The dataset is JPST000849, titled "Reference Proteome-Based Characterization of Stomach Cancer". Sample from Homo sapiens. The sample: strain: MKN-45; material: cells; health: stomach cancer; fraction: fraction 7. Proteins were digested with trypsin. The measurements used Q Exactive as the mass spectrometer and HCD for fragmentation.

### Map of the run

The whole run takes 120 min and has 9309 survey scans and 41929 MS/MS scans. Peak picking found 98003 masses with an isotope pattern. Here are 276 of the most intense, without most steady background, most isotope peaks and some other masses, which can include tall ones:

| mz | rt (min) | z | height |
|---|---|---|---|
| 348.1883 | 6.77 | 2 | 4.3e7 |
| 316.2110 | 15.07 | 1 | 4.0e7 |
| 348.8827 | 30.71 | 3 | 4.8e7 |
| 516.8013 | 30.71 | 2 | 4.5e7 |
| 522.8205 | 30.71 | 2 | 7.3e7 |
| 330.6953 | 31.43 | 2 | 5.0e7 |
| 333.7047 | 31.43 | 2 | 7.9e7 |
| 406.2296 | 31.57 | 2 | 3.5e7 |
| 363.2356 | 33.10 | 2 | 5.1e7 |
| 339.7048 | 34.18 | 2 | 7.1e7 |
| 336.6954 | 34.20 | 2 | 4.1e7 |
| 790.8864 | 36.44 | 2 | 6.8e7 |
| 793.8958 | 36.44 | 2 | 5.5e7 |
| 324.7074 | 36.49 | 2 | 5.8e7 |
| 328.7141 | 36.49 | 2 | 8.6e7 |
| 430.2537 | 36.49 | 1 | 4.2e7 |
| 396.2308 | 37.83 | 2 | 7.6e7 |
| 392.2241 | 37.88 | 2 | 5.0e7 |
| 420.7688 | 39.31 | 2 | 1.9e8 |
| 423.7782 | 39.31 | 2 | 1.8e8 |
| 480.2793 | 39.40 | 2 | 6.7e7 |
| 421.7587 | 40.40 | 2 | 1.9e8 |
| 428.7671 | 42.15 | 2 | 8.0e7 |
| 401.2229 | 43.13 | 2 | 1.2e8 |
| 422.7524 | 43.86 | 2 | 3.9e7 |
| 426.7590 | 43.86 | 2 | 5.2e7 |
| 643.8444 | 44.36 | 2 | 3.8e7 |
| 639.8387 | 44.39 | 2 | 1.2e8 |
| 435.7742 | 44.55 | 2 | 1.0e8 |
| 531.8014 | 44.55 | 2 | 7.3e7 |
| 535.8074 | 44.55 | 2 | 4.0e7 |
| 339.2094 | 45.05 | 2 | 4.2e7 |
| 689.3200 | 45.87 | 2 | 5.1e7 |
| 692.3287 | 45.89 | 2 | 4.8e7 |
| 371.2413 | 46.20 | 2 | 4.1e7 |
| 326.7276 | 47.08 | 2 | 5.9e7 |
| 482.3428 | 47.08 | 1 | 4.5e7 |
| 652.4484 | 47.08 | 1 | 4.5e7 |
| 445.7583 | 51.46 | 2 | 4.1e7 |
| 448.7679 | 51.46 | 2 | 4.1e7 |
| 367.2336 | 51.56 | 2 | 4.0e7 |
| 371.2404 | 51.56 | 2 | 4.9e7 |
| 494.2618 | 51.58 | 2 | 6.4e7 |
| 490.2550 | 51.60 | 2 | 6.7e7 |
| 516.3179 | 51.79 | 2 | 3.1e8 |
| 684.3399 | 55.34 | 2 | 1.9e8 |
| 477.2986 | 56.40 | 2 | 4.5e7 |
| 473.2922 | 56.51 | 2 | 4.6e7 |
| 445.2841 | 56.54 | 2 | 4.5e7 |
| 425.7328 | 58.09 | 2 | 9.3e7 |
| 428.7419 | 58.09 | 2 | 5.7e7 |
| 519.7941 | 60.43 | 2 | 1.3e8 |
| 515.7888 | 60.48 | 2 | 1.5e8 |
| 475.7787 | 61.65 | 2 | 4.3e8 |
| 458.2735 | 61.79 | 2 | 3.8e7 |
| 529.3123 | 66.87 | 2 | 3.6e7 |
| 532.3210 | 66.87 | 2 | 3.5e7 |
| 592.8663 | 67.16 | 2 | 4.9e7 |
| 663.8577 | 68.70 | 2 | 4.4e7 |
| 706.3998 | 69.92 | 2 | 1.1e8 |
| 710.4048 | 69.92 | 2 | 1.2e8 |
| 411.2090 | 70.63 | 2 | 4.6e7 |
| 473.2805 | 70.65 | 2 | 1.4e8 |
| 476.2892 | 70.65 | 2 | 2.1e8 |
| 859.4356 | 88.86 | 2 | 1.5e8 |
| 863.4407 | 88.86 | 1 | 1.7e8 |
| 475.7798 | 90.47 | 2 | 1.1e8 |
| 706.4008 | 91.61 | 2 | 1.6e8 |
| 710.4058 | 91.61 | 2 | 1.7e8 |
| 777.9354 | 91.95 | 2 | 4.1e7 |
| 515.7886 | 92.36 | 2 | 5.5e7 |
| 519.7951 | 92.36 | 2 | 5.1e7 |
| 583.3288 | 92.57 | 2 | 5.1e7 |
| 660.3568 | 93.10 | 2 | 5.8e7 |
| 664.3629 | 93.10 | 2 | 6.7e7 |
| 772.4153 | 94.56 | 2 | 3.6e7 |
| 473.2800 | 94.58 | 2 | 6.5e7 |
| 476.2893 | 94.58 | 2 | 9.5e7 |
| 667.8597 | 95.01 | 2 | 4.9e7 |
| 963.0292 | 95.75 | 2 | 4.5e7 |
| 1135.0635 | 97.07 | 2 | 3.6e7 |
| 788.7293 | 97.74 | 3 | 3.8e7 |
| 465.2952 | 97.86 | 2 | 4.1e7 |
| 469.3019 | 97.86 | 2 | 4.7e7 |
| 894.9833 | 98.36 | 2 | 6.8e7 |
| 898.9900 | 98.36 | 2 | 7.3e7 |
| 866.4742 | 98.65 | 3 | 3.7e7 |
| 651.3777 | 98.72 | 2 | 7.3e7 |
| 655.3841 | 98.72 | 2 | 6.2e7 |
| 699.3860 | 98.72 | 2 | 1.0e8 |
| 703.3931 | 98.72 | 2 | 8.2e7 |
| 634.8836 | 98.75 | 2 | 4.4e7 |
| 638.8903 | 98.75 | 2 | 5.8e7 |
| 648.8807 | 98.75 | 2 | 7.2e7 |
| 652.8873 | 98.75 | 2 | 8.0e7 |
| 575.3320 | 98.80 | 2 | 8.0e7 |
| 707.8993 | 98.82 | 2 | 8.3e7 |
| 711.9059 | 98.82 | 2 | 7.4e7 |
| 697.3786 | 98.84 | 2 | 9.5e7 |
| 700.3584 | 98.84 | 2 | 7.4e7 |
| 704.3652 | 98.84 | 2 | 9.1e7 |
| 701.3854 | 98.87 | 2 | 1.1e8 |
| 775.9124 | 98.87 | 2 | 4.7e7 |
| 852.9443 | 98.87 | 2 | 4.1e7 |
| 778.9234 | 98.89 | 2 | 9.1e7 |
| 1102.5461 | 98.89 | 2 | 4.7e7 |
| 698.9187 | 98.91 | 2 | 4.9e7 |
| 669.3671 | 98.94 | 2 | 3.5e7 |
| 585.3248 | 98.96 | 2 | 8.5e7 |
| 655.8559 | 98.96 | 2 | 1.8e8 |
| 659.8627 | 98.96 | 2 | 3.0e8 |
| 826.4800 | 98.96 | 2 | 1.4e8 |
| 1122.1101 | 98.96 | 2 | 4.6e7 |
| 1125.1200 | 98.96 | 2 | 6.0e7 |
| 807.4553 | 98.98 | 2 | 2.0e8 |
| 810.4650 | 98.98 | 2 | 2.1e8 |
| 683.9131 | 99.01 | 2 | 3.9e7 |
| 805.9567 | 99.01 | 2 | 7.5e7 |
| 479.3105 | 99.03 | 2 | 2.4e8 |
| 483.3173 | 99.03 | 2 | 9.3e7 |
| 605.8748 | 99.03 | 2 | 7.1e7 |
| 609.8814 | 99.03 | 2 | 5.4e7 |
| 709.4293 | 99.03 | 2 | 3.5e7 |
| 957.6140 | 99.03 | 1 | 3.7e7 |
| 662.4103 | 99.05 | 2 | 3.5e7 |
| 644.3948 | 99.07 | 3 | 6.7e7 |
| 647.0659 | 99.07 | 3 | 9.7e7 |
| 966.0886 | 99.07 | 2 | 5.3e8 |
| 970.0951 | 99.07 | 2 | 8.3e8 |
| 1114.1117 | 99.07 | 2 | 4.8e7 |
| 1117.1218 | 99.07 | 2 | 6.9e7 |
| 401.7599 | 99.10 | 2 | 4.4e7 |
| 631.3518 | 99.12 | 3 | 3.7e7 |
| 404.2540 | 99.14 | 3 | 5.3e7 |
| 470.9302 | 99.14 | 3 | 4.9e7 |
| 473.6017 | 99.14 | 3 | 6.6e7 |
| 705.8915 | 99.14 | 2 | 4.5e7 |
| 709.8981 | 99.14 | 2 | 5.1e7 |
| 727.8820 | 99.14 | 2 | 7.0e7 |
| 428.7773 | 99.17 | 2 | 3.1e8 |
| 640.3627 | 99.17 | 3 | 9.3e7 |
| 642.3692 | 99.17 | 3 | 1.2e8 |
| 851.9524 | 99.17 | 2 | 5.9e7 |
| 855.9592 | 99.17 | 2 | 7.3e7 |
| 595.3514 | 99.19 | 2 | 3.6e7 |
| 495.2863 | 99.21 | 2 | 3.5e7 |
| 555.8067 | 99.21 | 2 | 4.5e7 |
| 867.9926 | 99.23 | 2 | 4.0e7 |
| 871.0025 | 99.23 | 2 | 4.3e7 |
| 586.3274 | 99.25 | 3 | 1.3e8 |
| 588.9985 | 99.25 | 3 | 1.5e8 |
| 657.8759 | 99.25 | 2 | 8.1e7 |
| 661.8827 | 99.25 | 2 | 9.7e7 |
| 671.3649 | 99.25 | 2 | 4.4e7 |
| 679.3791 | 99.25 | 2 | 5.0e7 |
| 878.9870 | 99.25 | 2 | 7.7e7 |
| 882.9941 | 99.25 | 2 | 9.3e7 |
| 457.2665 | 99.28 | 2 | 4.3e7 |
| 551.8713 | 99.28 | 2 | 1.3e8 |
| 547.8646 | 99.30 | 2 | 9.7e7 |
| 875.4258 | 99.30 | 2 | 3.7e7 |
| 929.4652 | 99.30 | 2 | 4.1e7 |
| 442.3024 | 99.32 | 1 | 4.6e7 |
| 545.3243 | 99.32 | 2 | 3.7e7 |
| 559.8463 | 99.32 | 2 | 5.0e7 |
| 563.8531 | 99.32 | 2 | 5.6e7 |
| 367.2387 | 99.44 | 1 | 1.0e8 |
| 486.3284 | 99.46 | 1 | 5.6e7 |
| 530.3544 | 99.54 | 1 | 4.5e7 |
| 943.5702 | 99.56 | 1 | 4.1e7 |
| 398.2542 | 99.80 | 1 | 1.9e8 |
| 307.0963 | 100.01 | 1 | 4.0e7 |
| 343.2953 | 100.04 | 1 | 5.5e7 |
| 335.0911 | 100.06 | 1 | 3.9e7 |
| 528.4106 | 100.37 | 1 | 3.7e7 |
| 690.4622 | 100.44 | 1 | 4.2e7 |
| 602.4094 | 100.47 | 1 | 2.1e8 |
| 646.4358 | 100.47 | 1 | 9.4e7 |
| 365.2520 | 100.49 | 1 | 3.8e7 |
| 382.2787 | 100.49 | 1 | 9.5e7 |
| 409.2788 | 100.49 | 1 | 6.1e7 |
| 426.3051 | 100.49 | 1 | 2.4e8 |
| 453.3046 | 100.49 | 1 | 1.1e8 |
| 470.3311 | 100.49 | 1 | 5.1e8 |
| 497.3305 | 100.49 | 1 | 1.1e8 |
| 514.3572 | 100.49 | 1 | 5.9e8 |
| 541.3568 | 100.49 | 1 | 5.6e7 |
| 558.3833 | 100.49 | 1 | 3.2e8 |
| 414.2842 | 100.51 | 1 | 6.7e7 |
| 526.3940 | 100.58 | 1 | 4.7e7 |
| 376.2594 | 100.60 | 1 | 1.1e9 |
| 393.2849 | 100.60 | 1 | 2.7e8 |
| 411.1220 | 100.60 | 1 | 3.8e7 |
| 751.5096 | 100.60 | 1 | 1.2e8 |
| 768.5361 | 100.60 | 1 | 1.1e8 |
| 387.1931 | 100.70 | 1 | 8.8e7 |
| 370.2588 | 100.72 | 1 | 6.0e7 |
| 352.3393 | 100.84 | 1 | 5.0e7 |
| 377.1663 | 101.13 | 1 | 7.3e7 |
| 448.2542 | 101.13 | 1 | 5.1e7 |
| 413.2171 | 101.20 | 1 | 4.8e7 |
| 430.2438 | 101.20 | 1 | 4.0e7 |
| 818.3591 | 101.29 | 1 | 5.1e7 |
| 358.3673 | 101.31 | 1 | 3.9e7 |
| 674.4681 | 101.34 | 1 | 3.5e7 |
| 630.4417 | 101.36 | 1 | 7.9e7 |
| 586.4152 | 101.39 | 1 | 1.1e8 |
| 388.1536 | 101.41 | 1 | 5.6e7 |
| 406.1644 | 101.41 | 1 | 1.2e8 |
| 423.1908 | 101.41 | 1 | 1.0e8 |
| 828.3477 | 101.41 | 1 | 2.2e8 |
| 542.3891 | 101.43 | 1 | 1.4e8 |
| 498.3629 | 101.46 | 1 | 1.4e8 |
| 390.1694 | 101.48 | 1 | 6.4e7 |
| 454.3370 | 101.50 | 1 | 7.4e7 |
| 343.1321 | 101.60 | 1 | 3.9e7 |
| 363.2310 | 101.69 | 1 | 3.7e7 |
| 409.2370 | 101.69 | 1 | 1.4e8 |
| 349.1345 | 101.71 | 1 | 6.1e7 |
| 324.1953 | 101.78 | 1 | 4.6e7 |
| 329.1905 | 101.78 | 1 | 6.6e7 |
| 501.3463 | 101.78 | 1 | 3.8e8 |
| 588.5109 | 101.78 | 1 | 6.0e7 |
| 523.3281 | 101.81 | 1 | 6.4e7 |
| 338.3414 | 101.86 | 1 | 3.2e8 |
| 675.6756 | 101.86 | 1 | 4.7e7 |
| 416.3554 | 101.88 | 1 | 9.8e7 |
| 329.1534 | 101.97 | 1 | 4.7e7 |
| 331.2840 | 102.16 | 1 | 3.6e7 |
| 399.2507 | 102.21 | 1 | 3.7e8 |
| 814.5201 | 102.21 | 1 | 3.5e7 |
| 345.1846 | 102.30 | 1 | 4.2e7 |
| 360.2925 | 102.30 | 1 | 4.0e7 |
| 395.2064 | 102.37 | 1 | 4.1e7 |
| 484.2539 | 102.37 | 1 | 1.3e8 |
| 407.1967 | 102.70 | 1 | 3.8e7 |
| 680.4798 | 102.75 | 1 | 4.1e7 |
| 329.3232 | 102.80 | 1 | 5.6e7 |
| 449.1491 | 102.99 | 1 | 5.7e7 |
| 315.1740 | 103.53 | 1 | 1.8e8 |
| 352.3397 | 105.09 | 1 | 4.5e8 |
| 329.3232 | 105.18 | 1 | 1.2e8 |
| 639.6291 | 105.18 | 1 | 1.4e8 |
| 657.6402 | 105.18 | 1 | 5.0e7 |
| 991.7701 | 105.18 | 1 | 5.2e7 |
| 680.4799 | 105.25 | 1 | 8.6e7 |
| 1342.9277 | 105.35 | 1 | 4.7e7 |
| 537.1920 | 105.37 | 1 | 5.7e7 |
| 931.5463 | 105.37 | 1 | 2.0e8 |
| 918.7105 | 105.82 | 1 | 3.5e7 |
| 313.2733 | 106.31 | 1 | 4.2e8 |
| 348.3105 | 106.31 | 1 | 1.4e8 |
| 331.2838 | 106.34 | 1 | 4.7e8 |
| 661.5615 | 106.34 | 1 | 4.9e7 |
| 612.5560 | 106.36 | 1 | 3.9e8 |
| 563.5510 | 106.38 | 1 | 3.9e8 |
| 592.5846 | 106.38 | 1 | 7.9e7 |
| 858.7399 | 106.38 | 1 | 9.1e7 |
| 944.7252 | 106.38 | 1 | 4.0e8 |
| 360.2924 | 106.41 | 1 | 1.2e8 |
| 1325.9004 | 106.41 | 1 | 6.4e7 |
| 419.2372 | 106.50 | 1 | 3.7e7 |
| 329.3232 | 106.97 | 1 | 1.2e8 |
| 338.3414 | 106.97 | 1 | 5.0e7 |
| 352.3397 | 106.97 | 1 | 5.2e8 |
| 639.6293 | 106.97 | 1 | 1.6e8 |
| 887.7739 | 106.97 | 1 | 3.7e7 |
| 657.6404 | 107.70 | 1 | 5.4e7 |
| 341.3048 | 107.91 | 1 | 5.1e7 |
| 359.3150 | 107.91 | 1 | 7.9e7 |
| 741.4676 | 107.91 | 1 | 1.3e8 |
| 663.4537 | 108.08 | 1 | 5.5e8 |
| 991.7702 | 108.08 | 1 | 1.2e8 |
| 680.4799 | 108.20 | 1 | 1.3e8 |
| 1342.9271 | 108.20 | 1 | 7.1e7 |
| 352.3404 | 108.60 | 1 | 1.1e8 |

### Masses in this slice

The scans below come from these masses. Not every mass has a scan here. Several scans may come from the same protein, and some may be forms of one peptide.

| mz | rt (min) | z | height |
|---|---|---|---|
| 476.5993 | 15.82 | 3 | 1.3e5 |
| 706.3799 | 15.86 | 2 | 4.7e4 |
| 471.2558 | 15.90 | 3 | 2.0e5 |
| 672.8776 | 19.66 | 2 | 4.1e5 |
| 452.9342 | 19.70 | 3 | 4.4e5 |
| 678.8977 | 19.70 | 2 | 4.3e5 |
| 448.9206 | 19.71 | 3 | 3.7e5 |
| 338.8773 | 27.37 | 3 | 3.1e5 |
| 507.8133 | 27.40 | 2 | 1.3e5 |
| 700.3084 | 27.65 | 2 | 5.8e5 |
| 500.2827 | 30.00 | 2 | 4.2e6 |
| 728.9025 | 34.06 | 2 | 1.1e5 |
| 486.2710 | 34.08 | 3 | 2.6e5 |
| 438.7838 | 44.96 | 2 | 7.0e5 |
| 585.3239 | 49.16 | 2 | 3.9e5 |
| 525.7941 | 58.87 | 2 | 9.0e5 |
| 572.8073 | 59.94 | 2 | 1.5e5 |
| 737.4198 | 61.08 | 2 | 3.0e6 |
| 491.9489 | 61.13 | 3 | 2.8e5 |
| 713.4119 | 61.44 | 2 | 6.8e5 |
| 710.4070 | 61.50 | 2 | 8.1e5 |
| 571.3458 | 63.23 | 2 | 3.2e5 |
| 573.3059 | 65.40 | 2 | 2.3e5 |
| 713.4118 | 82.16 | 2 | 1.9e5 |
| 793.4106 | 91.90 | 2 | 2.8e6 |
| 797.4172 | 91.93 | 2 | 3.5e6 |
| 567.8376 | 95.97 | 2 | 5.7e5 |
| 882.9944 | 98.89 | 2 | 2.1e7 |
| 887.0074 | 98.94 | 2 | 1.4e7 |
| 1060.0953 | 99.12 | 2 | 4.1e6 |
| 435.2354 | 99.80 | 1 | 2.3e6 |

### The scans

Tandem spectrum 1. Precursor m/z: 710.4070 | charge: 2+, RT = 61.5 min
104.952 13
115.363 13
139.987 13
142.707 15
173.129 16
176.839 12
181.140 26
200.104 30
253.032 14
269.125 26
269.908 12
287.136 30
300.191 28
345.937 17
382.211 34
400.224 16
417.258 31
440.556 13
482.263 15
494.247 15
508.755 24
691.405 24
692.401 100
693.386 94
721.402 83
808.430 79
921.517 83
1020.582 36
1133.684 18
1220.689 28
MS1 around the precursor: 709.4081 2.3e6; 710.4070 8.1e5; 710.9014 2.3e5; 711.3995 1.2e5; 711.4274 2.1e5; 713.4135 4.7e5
Possible sequences: {"AQSLVISPPAPSPR": "90%"}
Source protein: Proliferation marker protein Ki-67 (MKI67, P46013)
Ions assigned:
- y9, 921.517
- y7, 721.402
- y8, 808.430
- y10, 1020.582
- b4-H2O, 382.211
- b2, 200.104
- b3, 287.136
- y12, 1220.689
- internal SLV, 300.191
- b3-H2O, 269.125
- y11, 1133.684
- b4, 400.224
- b5-NH3, 482.263

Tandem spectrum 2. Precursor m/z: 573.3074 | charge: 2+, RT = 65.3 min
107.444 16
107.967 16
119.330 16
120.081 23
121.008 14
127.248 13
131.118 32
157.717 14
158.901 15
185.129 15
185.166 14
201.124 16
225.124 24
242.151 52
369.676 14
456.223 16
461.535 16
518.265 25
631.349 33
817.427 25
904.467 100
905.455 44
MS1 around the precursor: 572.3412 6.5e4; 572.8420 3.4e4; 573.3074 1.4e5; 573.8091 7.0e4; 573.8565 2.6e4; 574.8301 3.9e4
Possible sequences: {"LQSWLYSSR(+6.02)": "99%"}
Source protein: NADH dehydrogenase [ubiquinone] 1 alpha subcomplex subunit 10, mitochondrial (NDUFA10, O95299)
Ions assigned:
- y7, 904.467
- b2, 242.151
- y5, 631.349
- y6, 817.427
- y4, 518.265
- b2-NH3, 225.124

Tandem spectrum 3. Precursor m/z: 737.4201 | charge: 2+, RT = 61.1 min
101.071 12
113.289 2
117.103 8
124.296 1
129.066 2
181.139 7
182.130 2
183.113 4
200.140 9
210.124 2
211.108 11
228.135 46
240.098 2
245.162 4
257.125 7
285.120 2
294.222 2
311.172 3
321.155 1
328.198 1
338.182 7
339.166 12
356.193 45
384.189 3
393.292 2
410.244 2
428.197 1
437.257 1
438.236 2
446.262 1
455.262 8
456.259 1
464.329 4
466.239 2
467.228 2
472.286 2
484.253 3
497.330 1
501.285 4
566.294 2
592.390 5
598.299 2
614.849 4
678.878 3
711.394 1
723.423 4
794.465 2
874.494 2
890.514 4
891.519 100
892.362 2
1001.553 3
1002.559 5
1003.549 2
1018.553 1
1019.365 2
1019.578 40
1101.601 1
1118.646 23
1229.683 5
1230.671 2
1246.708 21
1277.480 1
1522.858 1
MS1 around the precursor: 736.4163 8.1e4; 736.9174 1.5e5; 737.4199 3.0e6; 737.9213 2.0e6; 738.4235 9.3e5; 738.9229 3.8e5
Possible sequences: {"VQQVQPAMQAVIR(+6.02)": "99%"}
Source protein: Protein Niban 2 (NIBAN2, Q96TA1)
Ions assigned:
- y8, 891.519
- b2, 228.135
- b3, 356.193
- y9, 1019.578
- y10, 1118.646
- y11, 1246.708
- immonium Q, 101.071
- b3-NH3, 339.166
- b2-NH3, 211.108
- a2, 200.140
- b4, 455.262
- internal QQ, 257.125
- b3-H2O, 338.182
- y1, 181.139
- y5, 592.390
- y9-NH3, 1002.559
- y11-NH3, 1229.683
- y4, 464.329
- y6, 723.423
- internal QQVQ, 484.253
- b2-H2O, 210.124
- y7, 794.465
- y3, 393.292
- internal PAMQAV, 598.299
- y8-NH3, 874.494
- y2, 294.222
- b4-NH3, 438.236
- b5-NH3, 566.294
- y8 2+, 446.262
- a3, 328.198
- internal QPAM, 428.197

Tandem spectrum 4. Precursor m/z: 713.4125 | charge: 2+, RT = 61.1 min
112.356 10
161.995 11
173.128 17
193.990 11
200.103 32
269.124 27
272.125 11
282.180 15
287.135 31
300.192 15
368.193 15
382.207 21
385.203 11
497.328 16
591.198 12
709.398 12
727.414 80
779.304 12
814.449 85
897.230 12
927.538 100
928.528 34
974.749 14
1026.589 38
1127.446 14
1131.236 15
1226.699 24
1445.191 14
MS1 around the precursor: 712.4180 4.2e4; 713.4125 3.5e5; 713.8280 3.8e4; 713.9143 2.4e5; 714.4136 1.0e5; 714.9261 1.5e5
Compared with scan 1, this peptide measures about 6.01 Da heavier. Recurring here: scan 1's b2 and b3. Moved by the same mass: that scan's y7 to 727.414, y8 to 814.449, y9 to 927.538, y10 to 1026.589, y12 to 1226.699.
Possible sequences: {"AQSLVISPPAPSPR(+6.02)": "90%"}
Source protein: Proliferation marker protein Ki-67 (MKI67, P46013)
Ions assigned:
- y9, 927.538
- y8, 814.449
- y7, 727.414
- y10, 1026.589
- b2, 200.103
- b3, 287.135
- b3-H2O, 269.124
- y12, 1226.699
- b4-H2O, 382.207
- internal SLV, 300.192
- internal SLV-H2O, 282.180
- y7-H2O, 709.398

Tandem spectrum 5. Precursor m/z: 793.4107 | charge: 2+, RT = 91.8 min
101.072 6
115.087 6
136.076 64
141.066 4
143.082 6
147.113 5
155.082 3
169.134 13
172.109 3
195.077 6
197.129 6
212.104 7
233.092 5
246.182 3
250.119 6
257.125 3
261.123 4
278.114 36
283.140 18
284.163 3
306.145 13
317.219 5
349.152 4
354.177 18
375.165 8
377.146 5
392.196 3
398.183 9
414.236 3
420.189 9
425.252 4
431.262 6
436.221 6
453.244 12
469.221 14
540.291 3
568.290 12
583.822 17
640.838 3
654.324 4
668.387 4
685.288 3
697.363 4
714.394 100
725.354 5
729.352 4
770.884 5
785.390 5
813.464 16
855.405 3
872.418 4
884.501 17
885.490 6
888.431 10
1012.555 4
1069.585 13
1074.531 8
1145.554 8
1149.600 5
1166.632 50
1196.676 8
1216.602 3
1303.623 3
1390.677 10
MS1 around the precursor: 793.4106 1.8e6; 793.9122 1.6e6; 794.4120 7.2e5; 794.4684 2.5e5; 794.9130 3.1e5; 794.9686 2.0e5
Possible sequences: {"AAYNPGQAVPWNAVK": "99%"}
Source protein: Cell cycle and apoptosis regulator protein 2 (CCAR2, Q8N163)
Ions assigned:
- y6, 714.394
- immonium Y, 136.076
- y11, 1166.632
- internal YN, 278.114
- internal PGQA, 354.177
- internal PGQ, 283.140
- y11 2+, 583.822
- y8, 884.501
- y7, 813.464
- internal PWNA, 469.221
- internal VP-CO, 169.134
- b3, 306.145
- y10, 1069.585
- internal PGQAV, 453.244
- internal PWNAV, 568.290
- b4, 420.189
- internal PWN, 398.183
- internal YNP, 375.165
- internal NP, 212.104
- internal YN-CO, 250.119
- immonium Q, 101.072
- b2, 143.082
- internal VP, 197.129
- y4, 431.262
- a2, 115.087
- y1, 147.113
- y3, 317.219
- y11-NH3, 1149.600
- y9, 1012.555
- internal AYN, 349.152
- y6-NH3, 697.363
- b9, 872.418
- y2, 246.182
- b7-NH3, 685.288
- y4-NH3, 414.236
- b9-NH3, 855.405
- internal GQA, 257.125
- y12 2+, 640.838
- internal PG, 155.082
- a4, 392.196

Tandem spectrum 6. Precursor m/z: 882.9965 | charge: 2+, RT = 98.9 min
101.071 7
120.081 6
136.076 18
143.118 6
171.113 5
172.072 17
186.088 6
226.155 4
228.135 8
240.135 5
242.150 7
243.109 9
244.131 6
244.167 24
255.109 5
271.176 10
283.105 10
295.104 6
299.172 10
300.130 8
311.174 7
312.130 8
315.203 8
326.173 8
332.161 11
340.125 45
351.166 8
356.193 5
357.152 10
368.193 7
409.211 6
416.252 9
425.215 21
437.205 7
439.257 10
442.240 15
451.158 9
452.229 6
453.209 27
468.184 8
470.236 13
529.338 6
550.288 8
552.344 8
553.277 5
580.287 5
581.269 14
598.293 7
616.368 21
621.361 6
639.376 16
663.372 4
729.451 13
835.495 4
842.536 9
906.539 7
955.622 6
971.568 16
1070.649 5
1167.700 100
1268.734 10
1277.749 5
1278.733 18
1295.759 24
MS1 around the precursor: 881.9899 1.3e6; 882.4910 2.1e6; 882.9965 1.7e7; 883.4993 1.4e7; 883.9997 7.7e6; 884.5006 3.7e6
Possible sequences: {"GNAGGIQPDLLISLTAPK": "99%"}
Source protein: NAD(P)H-hydrate epimerase (NAXE, Q8NCW5)
Ions assigned:
- y11, 1167.700
- b5-NH3, 340.125
- b6-NH3, 453.209
- y12, 1295.759
- y2, 244.167
- y6, 616.368
- y12-NH3, 1278.733
- b2, 172.072
- y12-H2O 2+, 639.376
- a6, 442.240
- b7-NH3, 581.269
- y7, 729.451
- b6, 470.236
- b4-NH3, 283.105
- b5, 357.152
- internal PDLL, 439.257
- internal GIQ, 299.172
- y4, 416.252
- b3, 243.109
- y8, 842.536
- internal GGI, 228.135
- y3, 315.203
- internal PDL, 326.173
- b4, 300.130
- immonium Q, 101.071
- b7, 598.293
- internal IQ, 242.150
- y9, 955.622
- y5, 529.338
- b6-H2O, 452.229
- internal NA, 186.088
- internal GI-CO, 143.118
- y10, 1070.649
- internal GGIQ, 356.193
- internal GI, 171.113
- y12-H2O, 1277.749
- b7-H2O, 580.287
- y2-H2O, 226.155

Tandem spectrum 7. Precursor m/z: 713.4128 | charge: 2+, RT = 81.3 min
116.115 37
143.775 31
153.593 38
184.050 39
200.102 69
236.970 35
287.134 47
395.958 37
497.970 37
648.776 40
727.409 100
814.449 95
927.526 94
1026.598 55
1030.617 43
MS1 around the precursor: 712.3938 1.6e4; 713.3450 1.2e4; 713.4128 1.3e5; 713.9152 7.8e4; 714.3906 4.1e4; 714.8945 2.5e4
The same precursor as scan 4, but 20 min later. Recurring here: scan 4's b2, b3, y7, y8, y9 and y10.
Possible sequences: {"AQSLVISPPAPSPR(+6.02)": "90%"}
Source protein: Proliferation marker protein Ki-67 (MKI67, P46013)
Ions assigned:
- y7, 727.409
- y8, 814.449
- y9, 927.526
- b2, 200.102
- y10, 1026.598
- b3, 287.134

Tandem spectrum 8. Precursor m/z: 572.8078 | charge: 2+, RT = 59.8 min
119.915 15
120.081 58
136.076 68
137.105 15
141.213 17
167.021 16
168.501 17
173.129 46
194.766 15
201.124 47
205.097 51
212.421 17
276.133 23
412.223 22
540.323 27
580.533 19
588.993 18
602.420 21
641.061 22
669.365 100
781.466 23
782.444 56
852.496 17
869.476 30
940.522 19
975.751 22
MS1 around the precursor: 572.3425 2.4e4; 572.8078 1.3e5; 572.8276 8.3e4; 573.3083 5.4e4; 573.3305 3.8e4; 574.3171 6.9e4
Possible sequences: {"FGASLGSLSSGR(+6.02)": "90%"}
Source protein: Peroxisomal acyl-coenzyme A oxidase 3 (ACOX3, O15254)
Ions assigned:
- y7, 669.365
- immonium F, 120.081
- y8, 782.444
- b2, 205.097
- internal SL, 201.124
- internal SL-CO, 173.129
- y9, 869.476
- b3, 276.133
- y4, 412.223
- y10, 940.522

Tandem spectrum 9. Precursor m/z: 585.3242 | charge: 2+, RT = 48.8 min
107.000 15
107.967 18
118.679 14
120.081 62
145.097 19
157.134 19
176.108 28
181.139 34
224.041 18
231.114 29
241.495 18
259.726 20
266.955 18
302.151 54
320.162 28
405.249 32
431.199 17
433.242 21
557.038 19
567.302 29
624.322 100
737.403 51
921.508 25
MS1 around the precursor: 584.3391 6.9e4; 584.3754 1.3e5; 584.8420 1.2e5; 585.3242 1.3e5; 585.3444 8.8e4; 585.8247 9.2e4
Possible sequences: {"FTAIIGPNGSGK(+8.01)": "90%"}
Source protein: Structural maintenance of chromosomes protein 1A (SMC1A, Q14683)
Ions assigned:
- y7, 624.322
- immonium F, 120.081
- b3-H2O, 302.151
- y8, 737.403
- a4, 405.249
- y6, 567.302
- b2-H2O, 231.114
- b3, 320.162
- y10, 921.508
- b4, 433.242

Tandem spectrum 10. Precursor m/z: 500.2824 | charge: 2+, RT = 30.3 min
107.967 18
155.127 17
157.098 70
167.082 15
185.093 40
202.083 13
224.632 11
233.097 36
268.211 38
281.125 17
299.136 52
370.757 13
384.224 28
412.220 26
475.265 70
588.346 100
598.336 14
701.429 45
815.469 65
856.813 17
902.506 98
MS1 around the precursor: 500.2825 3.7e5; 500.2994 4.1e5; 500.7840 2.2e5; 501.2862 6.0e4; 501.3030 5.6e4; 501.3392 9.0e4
Possible sequences: {"PSNILVNSR": "99%"}
Source protein: Dual specificity mitogen-activated protein kinase kinase 1 (MAP2K1, Q02750) (or a close relative)
Ions assigned:
- y5, 588.346
- y8, 902.506
- y4, 475.265
- a2, 157.098
- y7, 815.469
- b3, 299.136
- y6, 701.429
- b2, 185.093
- a4, 384.224
- b4, 412.220
- b3-H2O, 281.125
- b2-H2O, 167.082
- internal SN, 202.083

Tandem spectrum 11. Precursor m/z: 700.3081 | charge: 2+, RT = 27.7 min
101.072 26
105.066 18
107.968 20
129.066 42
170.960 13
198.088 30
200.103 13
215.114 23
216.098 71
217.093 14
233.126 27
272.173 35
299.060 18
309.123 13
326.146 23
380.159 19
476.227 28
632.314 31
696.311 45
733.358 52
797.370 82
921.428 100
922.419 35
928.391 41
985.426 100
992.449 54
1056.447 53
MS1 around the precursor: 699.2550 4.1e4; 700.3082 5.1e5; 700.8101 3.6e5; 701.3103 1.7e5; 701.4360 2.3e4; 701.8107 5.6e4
Possible sequences: {"GASQAGMTGYGM(+15.99)PR": "99%"}
Source protein: Transgelin-2 (TAGLN2, P37802) (or a close relative)
Ions assigned:
- y9, 985.426
- y9-CH4SO, 921.428
- y7, 797.370
- b3, 216.098
- y10, 1056.447
- y6, 696.311
- b2, 129.066
- y8, 928.391
- y2, 272.173
- y6-CH4SO, 632.314
- b3-H2O, 198.088
- y4, 476.227
- a2, 101.072
- b4-H2O, 326.146
- internal QA, 200.103

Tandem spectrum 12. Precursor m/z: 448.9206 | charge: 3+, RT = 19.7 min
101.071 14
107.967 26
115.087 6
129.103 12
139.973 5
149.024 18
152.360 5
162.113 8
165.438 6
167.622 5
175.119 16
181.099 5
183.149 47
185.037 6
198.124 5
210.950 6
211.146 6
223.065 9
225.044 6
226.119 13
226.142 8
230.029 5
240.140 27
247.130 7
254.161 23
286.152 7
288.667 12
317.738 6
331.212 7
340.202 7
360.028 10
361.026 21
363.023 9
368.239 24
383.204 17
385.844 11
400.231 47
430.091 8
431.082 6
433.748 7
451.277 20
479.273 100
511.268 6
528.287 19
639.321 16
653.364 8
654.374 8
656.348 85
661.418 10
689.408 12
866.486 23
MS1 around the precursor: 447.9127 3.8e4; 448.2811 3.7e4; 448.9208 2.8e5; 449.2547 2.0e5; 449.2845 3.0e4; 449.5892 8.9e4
Possible sequences: {"RPPQPIQQPQR": "99%"}
Source protein: Disintegrin and metalloproteinase domain-containing protein 10 (ADAM10, O14672)
Ions assigned:
- b4, 479.273
- y5, 656.348
- y3, 400.231
- internal PI-CO, 183.149
- b4 2+, 240.140
- y7, 866.486
- b2, 254.161
- a4, 451.277
- y4, 528.287
- y3-NH3, 383.204
- y5-NH3, 639.321
- y1, 175.119
- immonium Q, 101.071
- internal PQ, 226.119
- b6, 689.408
- b5 2+, 288.667
- a6, 661.418
- y2-NH3, 286.152
- y7 2+, 433.748
- y4-NH3, 511.268
- internal PI, 211.146
- internal PQ-CO, 198.124

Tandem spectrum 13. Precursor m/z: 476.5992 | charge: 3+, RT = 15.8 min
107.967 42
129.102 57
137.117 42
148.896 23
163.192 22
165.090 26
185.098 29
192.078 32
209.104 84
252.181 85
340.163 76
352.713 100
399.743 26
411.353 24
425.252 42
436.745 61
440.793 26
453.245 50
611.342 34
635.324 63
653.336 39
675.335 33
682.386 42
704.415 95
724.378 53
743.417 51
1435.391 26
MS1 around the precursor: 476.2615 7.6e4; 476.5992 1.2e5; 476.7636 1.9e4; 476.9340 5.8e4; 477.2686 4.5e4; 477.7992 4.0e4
Possible sequences: {"K(+8.01)PASSSSAPQNIPK(+8.01)": "60%"}
Source protein: Enhancer of mRNA-decapping protein 3 (EDC3, Q96F86), if the peptide is right
Ions assigned:
- y6 2+, 352.713
- y6, 704.415
- y2, 252.181
- internal PQN, 340.163
- b7-H2O, 635.324
- b8, 724.378
- internal PQNI, 453.245
- y1-H2O, 137.117
- b7, 653.336

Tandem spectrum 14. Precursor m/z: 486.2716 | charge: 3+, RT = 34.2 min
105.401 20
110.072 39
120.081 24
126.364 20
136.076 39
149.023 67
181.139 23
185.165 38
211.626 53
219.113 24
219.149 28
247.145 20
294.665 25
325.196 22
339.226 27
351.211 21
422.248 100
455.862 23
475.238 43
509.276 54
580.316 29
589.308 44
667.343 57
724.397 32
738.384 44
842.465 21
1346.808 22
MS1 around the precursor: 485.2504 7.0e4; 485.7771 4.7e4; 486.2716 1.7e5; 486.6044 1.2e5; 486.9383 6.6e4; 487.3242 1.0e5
Possible sequences: {"QVQHILASASPSGR(+6.02)": "99%"}
Source protein: Protein transport protein Sec31A (SEC31A, O94979)
Ions assigned:
- y4, 422.248
- y7, 667.343
- y5, 509.276
- y4 2+, 211.626
- y8, 738.384
- b5-NH3, 589.308
- b4-H2O, 475.238
- immonium H, 110.072
- y6, 580.316
- b5-H2O 2+, 294.665
- y1, 181.139
- y3, 325.196
- b6-H2O 2+, 351.211

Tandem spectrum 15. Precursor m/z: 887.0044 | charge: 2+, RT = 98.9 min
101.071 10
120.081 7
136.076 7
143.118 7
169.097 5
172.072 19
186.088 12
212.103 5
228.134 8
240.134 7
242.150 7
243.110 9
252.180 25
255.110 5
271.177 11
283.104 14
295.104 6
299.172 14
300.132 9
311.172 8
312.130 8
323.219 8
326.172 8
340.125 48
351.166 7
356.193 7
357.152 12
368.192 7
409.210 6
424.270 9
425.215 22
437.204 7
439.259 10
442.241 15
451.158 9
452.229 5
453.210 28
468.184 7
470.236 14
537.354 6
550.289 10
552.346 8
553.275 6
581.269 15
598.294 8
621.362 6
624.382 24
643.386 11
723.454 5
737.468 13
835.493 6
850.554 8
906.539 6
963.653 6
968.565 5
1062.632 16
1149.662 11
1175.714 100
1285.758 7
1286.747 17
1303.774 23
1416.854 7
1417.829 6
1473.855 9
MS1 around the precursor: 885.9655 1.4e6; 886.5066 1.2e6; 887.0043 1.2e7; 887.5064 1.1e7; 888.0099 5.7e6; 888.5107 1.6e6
Relative to scan 6, the neutral mass is about 8.02 Da heavier. Recurring here: that scan's b2, b3, b4, b5, b6 and b7. Moved by the same mass: that scan's y2 to 252.180, y3 to 323.219, y4 to 424.270, y5 to 537.354, y6 to 624.382.
Possible sequences: {"GNAGGIQPDLLISLTAPK(+8.01)": "98%"}
Source protein: NAD(P)H-hydrate epimerase (NAXE, Q8NCW5)
Ions assigned:
- y11, 1175.714
- b5-NH3, 340.125
- b6-NH3, 453.210
- y2, 252.180
- y6, 624.382
- y12, 1303.774
- b2, 172.072
- y12-NH3, 1286.747
- a6, 442.241
- b7-NH3, 581.269
- internal GIQ, 299.172
- b4-NH3, 283.104
- b6, 470.236
- y7, 737.468
- internal NA, 186.088
- b5, 357.152
- y12-H2O 2+, 643.386
- immonium Q, 101.071
- internal PDLL, 439.259
- b3, 243.110
- y4, 424.270
- b4, 300.132
- y8, 850.554
- b7, 598.294
- y3, 323.219
- internal PDL, 326.172
- internal GGI, 228.134
- internal IQ, 242.150
- y12-H2O, 1285.758
- y13, 1416.854
- internal GGIQ, 356.193
- y5, 537.354
- b6-H2O, 452.229
- internal AP, 169.097

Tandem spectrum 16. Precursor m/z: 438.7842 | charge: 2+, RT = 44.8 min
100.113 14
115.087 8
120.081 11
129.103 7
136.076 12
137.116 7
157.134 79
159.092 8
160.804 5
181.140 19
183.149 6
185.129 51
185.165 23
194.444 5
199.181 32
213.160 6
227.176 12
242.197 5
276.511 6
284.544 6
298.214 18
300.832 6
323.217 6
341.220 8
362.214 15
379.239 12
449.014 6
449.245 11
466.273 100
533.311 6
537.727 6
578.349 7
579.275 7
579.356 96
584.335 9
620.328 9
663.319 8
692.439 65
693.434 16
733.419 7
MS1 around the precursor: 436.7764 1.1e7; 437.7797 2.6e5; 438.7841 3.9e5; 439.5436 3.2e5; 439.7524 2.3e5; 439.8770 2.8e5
Possible sequences: {"ALILSPTR(+6.02)": "95%"}
Source protein: ATP-dependent RNA helicase DDX54 (DDX54, Q8TDD1) (or a close relative)
Ions assigned:
- y4, 466.273
- y5, 579.356
- a2, 157.134
- y6, 692.439
- b2, 185.129
- internal LI-CO, 199.181
- y1, 181.140
- b3, 298.214
- y3-NH3, 362.214
- y3, 379.239
- internal LI, 227.176
- y4-NH3, 449.245

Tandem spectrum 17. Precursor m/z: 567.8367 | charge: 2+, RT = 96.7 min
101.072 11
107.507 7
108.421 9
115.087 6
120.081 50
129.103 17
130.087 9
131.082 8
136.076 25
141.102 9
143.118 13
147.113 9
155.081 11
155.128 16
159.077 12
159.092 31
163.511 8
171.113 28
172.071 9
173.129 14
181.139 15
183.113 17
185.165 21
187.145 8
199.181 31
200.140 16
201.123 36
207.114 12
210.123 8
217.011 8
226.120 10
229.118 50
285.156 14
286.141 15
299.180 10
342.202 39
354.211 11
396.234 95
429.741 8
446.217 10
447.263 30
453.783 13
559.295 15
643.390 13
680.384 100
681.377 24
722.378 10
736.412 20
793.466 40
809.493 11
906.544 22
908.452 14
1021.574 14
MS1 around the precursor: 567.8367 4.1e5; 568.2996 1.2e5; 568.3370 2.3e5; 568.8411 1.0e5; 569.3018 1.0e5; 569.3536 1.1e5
Possible sequences: {"LDLLGNLPGSK(+8.01)": "99%"}
Source protein: Proliferation marker protein Ki-67 (MKI67, P46013)
Ions assigned:
- y7, 680.384
- y4, 396.234
- b2, 229.118
- y8, 793.466
- b3, 342.202
- a2, 201.123
- internal LG, 171.113
- y9, 906.544
- y1, 155.128
- y10, 1021.574
- internal LGN, 285.156
- internal LG-CO, 143.118
- y9 2+, 453.783
- internal PG, 155.081
- y3, 299.180
- internal GN, 172.071

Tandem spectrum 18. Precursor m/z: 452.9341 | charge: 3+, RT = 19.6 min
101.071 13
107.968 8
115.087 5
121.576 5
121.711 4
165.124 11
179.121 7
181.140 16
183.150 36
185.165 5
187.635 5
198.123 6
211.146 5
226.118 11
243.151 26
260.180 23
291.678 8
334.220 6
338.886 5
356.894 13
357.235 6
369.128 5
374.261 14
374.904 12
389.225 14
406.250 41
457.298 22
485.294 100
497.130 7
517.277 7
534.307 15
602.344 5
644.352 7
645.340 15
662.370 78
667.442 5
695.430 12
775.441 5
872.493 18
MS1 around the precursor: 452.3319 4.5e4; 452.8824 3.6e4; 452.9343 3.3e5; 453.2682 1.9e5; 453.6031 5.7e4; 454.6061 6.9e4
Possible sequences: {"R(+6.02)PPQPIQQPQR(+6.02)": "99%"}
Source protein: Disintegrin and metalloproteinase domain-containing protein 10 (ADAM10, O14672)
Ions assigned:
- b4, 485.294
- y5, 662.370
- y3, 406.250
- internal PI-CO, 183.150
- b4 2+, 243.151
- b2, 260.180
- a4, 457.298
- y1, 181.140
- y5-NH3, 645.340
- y4, 534.307
- y3-NH3, 389.225
- immonium Q, 101.071
- b6, 695.430
- internal PQ, 226.118
- b5 2+, 291.678
- y4-NH3, 517.277
- b3 2+, 179.121
- internal PQ-CO, 198.123
- b3, 357.235
- internal PI, 211.146

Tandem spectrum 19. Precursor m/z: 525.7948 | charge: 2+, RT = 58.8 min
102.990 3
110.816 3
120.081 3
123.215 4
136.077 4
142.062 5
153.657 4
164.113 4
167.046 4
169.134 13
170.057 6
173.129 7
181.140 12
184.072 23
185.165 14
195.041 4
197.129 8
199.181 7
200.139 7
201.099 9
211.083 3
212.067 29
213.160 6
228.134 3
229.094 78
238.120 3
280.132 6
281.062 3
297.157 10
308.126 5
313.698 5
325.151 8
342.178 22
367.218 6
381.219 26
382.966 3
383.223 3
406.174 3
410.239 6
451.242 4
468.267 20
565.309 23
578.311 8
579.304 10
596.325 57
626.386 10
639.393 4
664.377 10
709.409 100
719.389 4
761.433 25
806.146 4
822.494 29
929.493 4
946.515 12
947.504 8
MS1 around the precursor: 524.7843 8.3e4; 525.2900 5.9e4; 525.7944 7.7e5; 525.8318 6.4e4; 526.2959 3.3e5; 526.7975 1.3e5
Possible sequences: {"NNIIQTWR(+6.02)": "99%"}
Source protein: Glycine--tRNA ligase (GARS1, P41250)
Ions assigned:
- y5, 709.409
- b2, 229.094
- y4, 596.325
- y6, 822.494
- b2-NH3, 212.067
- b5-H2O, 565.309
- b3, 342.178
- y3, 468.267
- y1, 181.140
- y4-NH3, 579.304
- a2, 201.099
- b3-NH3, 325.151
- y4-H2O, 578.311
- internal NI-CO, 200.139
- y2, 367.218
- y1-NH3, 164.113
- y3-NH3, 451.242
- internal NI, 228.134
- b2-H2O, 211.083

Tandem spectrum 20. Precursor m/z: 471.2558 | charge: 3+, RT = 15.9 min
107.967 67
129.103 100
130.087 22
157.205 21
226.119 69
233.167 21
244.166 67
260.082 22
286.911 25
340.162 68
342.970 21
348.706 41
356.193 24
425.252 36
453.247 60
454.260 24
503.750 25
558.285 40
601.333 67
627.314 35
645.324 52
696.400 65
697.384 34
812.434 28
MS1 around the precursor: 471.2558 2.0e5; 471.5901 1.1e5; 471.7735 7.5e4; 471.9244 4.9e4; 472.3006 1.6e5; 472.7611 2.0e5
Possible sequences: {"KPASSSSAPQNIPK": "90%"}
Source protein: Enhancer of mRNA-decapping protein 3 (EDC3, Q96F86)
Ions assigned:
- y1-H2O, 129.103
- internal PQN, 340.162
- y2, 244.166
- y6, 696.400
- b5-H2O, 453.247
- b7, 645.324
- y6 2+, 348.706
- b6, 558.285
- b7-H2O, 627.314
- internal QNI, 356.193
- y4-NH3, 454.260
- y1-NH3, 130.087

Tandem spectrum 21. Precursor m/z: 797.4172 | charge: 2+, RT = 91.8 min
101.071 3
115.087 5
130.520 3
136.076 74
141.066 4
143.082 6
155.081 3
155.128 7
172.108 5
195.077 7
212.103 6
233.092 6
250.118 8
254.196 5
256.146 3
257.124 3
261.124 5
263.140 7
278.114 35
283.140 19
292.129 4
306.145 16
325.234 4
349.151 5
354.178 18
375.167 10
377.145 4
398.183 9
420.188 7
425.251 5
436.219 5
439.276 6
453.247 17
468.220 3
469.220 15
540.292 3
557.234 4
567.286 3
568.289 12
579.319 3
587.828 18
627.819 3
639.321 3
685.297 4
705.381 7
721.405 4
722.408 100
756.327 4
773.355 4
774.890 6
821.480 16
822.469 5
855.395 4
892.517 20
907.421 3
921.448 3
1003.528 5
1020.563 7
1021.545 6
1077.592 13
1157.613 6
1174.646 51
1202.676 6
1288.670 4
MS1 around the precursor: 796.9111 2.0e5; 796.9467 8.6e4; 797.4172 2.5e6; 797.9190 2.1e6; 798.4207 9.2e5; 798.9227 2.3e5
Compared with scan 5, this peptide measures about 8.01 Da heavier. Recurring here: that scan's b2, b3 and b4. Moved by the same mass: that scan's y1 to 155.128, y2 to 254.196, y3 to 325.234, y4 to 439.276, y6 to 722.408.
Possible sequences: {"AAYNPGQAVPWNAVK(+8.01)": "99%"}
Source protein: Cell cycle and apoptosis regulator protein 2 (CCAR2, Q8N163)
Ions assigned:
- y6, 722.408
- immonium Y, 136.076
- y11, 1174.646
- internal YN, 278.114
- y8, 892.517
- internal PGQ, 283.140
- y11 2+, 587.828
- internal PGQA, 354.178
- internal PGQAV, 453.247
- b3, 306.145
- y7, 821.480
- internal PWNA, 469.220
- y10, 1077.592
- internal PWNAV, 568.289
- internal YNP, 375.167
- internal PWN, 398.183
- internal YN-CO, 250.118
- b4, 420.188
- y9, 1020.563
- y6-NH3, 705.381
- y1, 155.128
- b2, 143.082
- internal NP, 212.103
- y4, 439.276
- y11-NH3, 1157.613
- y2, 254.196
- a2, 115.087
- internal AYN, 349.151
- b6-NH3, 557.234
- b8-NH3, 756.327
- y3, 325.234
- b7-NH3, 685.297
- b8, 773.355
- b9-NH3, 855.395
- internal PG, 155.081
- immonium Q, 101.071
- internal GQA, 257.124
- y11-NH3 2+, 579.319

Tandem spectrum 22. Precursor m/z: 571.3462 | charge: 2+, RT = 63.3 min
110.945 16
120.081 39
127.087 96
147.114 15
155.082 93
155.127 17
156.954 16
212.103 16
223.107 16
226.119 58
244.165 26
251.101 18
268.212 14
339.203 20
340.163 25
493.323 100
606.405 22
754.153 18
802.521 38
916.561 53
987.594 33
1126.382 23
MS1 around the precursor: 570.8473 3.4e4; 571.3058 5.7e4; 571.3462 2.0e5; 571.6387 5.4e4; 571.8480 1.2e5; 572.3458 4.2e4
Possible sequences: {"GPAGGPVLPQLK(+8.01)": "99%"}
Source protein: Ras and Rab interactor 1 (RIN1, Q13671)
Ions assigned:
- y4, 493.323
- a2, 127.087
- b2, 155.082
- b3, 226.119
- y9, 916.561
- y7, 802.521
- y10, 987.594
- b5, 340.163
- y5, 606.405
- internal LPQ, 339.203
- y1, 155.127
- internal GGP, 212.103
- y2, 268.212

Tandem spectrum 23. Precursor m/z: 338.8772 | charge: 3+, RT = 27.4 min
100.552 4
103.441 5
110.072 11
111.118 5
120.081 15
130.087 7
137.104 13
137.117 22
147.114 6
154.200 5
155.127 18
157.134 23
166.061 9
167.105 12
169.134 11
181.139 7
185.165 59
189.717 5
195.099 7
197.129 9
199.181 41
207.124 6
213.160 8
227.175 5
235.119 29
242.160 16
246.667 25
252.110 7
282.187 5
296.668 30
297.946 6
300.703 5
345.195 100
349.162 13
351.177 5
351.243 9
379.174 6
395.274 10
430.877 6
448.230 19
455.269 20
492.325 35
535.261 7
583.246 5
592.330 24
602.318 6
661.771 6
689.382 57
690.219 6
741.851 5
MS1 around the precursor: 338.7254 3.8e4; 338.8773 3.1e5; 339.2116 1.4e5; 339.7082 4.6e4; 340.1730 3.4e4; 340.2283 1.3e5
Possible sequences: {"IIVPHNVSK(+8.01)": "99%"}
Source protein: Enhancer of mRNA-decapping protein 3 (EDC3, Q96F86)
Ions assigned:
- y6 2+, 345.195
- internal IV-CO, 185.165
- y6, 689.382
- a2, 199.181
- y5 2+, 296.668
- internal PH, 235.119
- y5, 592.330
- y1-H2O, 137.117
- y4, 455.269
- internal VPHN, 448.230
- y1, 155.127
- y2, 242.160
- internal PHN, 349.162
- internal VP-CO, 169.134
- immonium H, 110.072
- internal VP, 197.129
- internal IV, 213.160
- internal HN, 252.110
- internal PHNVS, 535.261
- internal PH-CO, 207.124
- b2, 227.175
- internal HNV, 351.177

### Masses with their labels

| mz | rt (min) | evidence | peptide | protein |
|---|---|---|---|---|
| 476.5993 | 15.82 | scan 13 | K(+8.01)PASSSSAPQNIPK(+8.01) (uncertain) | EDC3, if the peptide is right |
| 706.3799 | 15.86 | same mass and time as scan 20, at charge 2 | KPASSSSAPQNIPK | EDC3 |
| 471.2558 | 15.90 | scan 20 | KPASSSSAPQNIPK | EDC3 |
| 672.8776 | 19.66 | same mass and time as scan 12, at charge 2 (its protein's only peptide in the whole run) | RPPQPIQQPQR | ADAM10 (rests on one peptide) |
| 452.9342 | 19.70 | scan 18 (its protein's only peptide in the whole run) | R(+6.02)PPQPIQQPQR(+6.02) | ADAM10 (rests on one peptide) |
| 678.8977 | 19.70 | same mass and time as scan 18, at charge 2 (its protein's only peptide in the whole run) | R(+6.02)PPQPIQQPQR(+6.02) | ADAM10 (rests on one peptide) |
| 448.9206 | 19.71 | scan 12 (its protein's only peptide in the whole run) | RPPQPIQQPQR | ADAM10 (rests on one peptide) |
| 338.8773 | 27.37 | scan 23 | IIVPHNVSK(+8.01) | EDC3 |
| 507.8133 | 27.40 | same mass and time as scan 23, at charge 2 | IIVPHNVSK(+8.01) | EDC3 |
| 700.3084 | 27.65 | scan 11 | GASQAGMTGYGM(+15.99)PR | TAGLN2 (or a close relative) |
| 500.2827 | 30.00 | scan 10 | PSNILVNSR | MAP2K1 (or a close relative) |
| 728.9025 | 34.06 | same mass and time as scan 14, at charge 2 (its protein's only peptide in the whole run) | QVQHILASASPSGR(+6.02) | SEC31A (rests on one peptide) |
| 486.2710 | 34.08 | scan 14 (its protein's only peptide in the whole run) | QVQHILASASPSGR(+6.02) | SEC31A (rests on one peptide) |
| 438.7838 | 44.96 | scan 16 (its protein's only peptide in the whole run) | ALILSPTR(+6.02) | DDX54 (or a close relative) (rests on one peptide) |
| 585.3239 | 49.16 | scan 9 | FTAIIGPNGSGK(+8.01) | SMC1A |
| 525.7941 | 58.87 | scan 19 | NNIIQTWR(+6.02) | GARS1 |
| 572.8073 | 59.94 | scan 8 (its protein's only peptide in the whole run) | FGASLGSLSSGR(+6.02) | ACOX3 (rests on one peptide) |
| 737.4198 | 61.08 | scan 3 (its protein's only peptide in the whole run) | VQQVQPAMQAVIR(+6.02) | NIBAN2 (rests on one peptide) |
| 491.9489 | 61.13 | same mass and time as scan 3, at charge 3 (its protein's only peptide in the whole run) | VQQVQPAMQAVIR(+6.02) | NIBAN2 (rests on one peptide) |
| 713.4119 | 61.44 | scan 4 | AQSLVISPPAPSPR(+6.02) | MKI67 |
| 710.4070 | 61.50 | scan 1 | AQSLVISPPAPSPR | MKI67 |
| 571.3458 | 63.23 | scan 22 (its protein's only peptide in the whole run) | GPAGGPVLPQLK(+8.01) | RIN1 (rests on one peptide) |
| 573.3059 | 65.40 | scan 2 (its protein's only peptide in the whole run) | LQSWLYSSR(+6.02) | NDUFA10 (rests on one peptide) |
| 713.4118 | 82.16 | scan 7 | AQSLVISPPAPSPR(+6.02) | MKI67 |
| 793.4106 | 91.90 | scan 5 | AAYNPGQAVPWNAVK | CCAR2 |
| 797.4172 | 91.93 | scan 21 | AAYNPGQAVPWNAVK(+8.01) | CCAR2 |
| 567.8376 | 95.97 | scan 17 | LDLLGNLPGSK(+8.01) | MKI67 |
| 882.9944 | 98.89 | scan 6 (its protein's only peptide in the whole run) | GNAGGIQPDLLISLTAPK | NAXE (rests on one peptide) |
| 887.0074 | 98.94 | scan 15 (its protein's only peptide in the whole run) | GNAGGIQPDLLISLTAPK(+8.01) | NAXE (rests on one peptide) |
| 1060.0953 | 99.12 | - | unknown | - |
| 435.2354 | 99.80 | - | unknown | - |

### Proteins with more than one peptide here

- Scans 1, 4, 7 and 17: 2 peptides of Proliferation marker protein Ki-67 (MKI67, P46013). These scans cover residues 573-586 and 1928-1938 of its 3256 residues.
- Scans 20 and 23: 2 peptides of Enhancer of mRNA-decapping protein 3 (EDC3, Q96F86). These scans cover residues 106-119 and 261-269 of its 508 residues. Scan 13 may belong here too.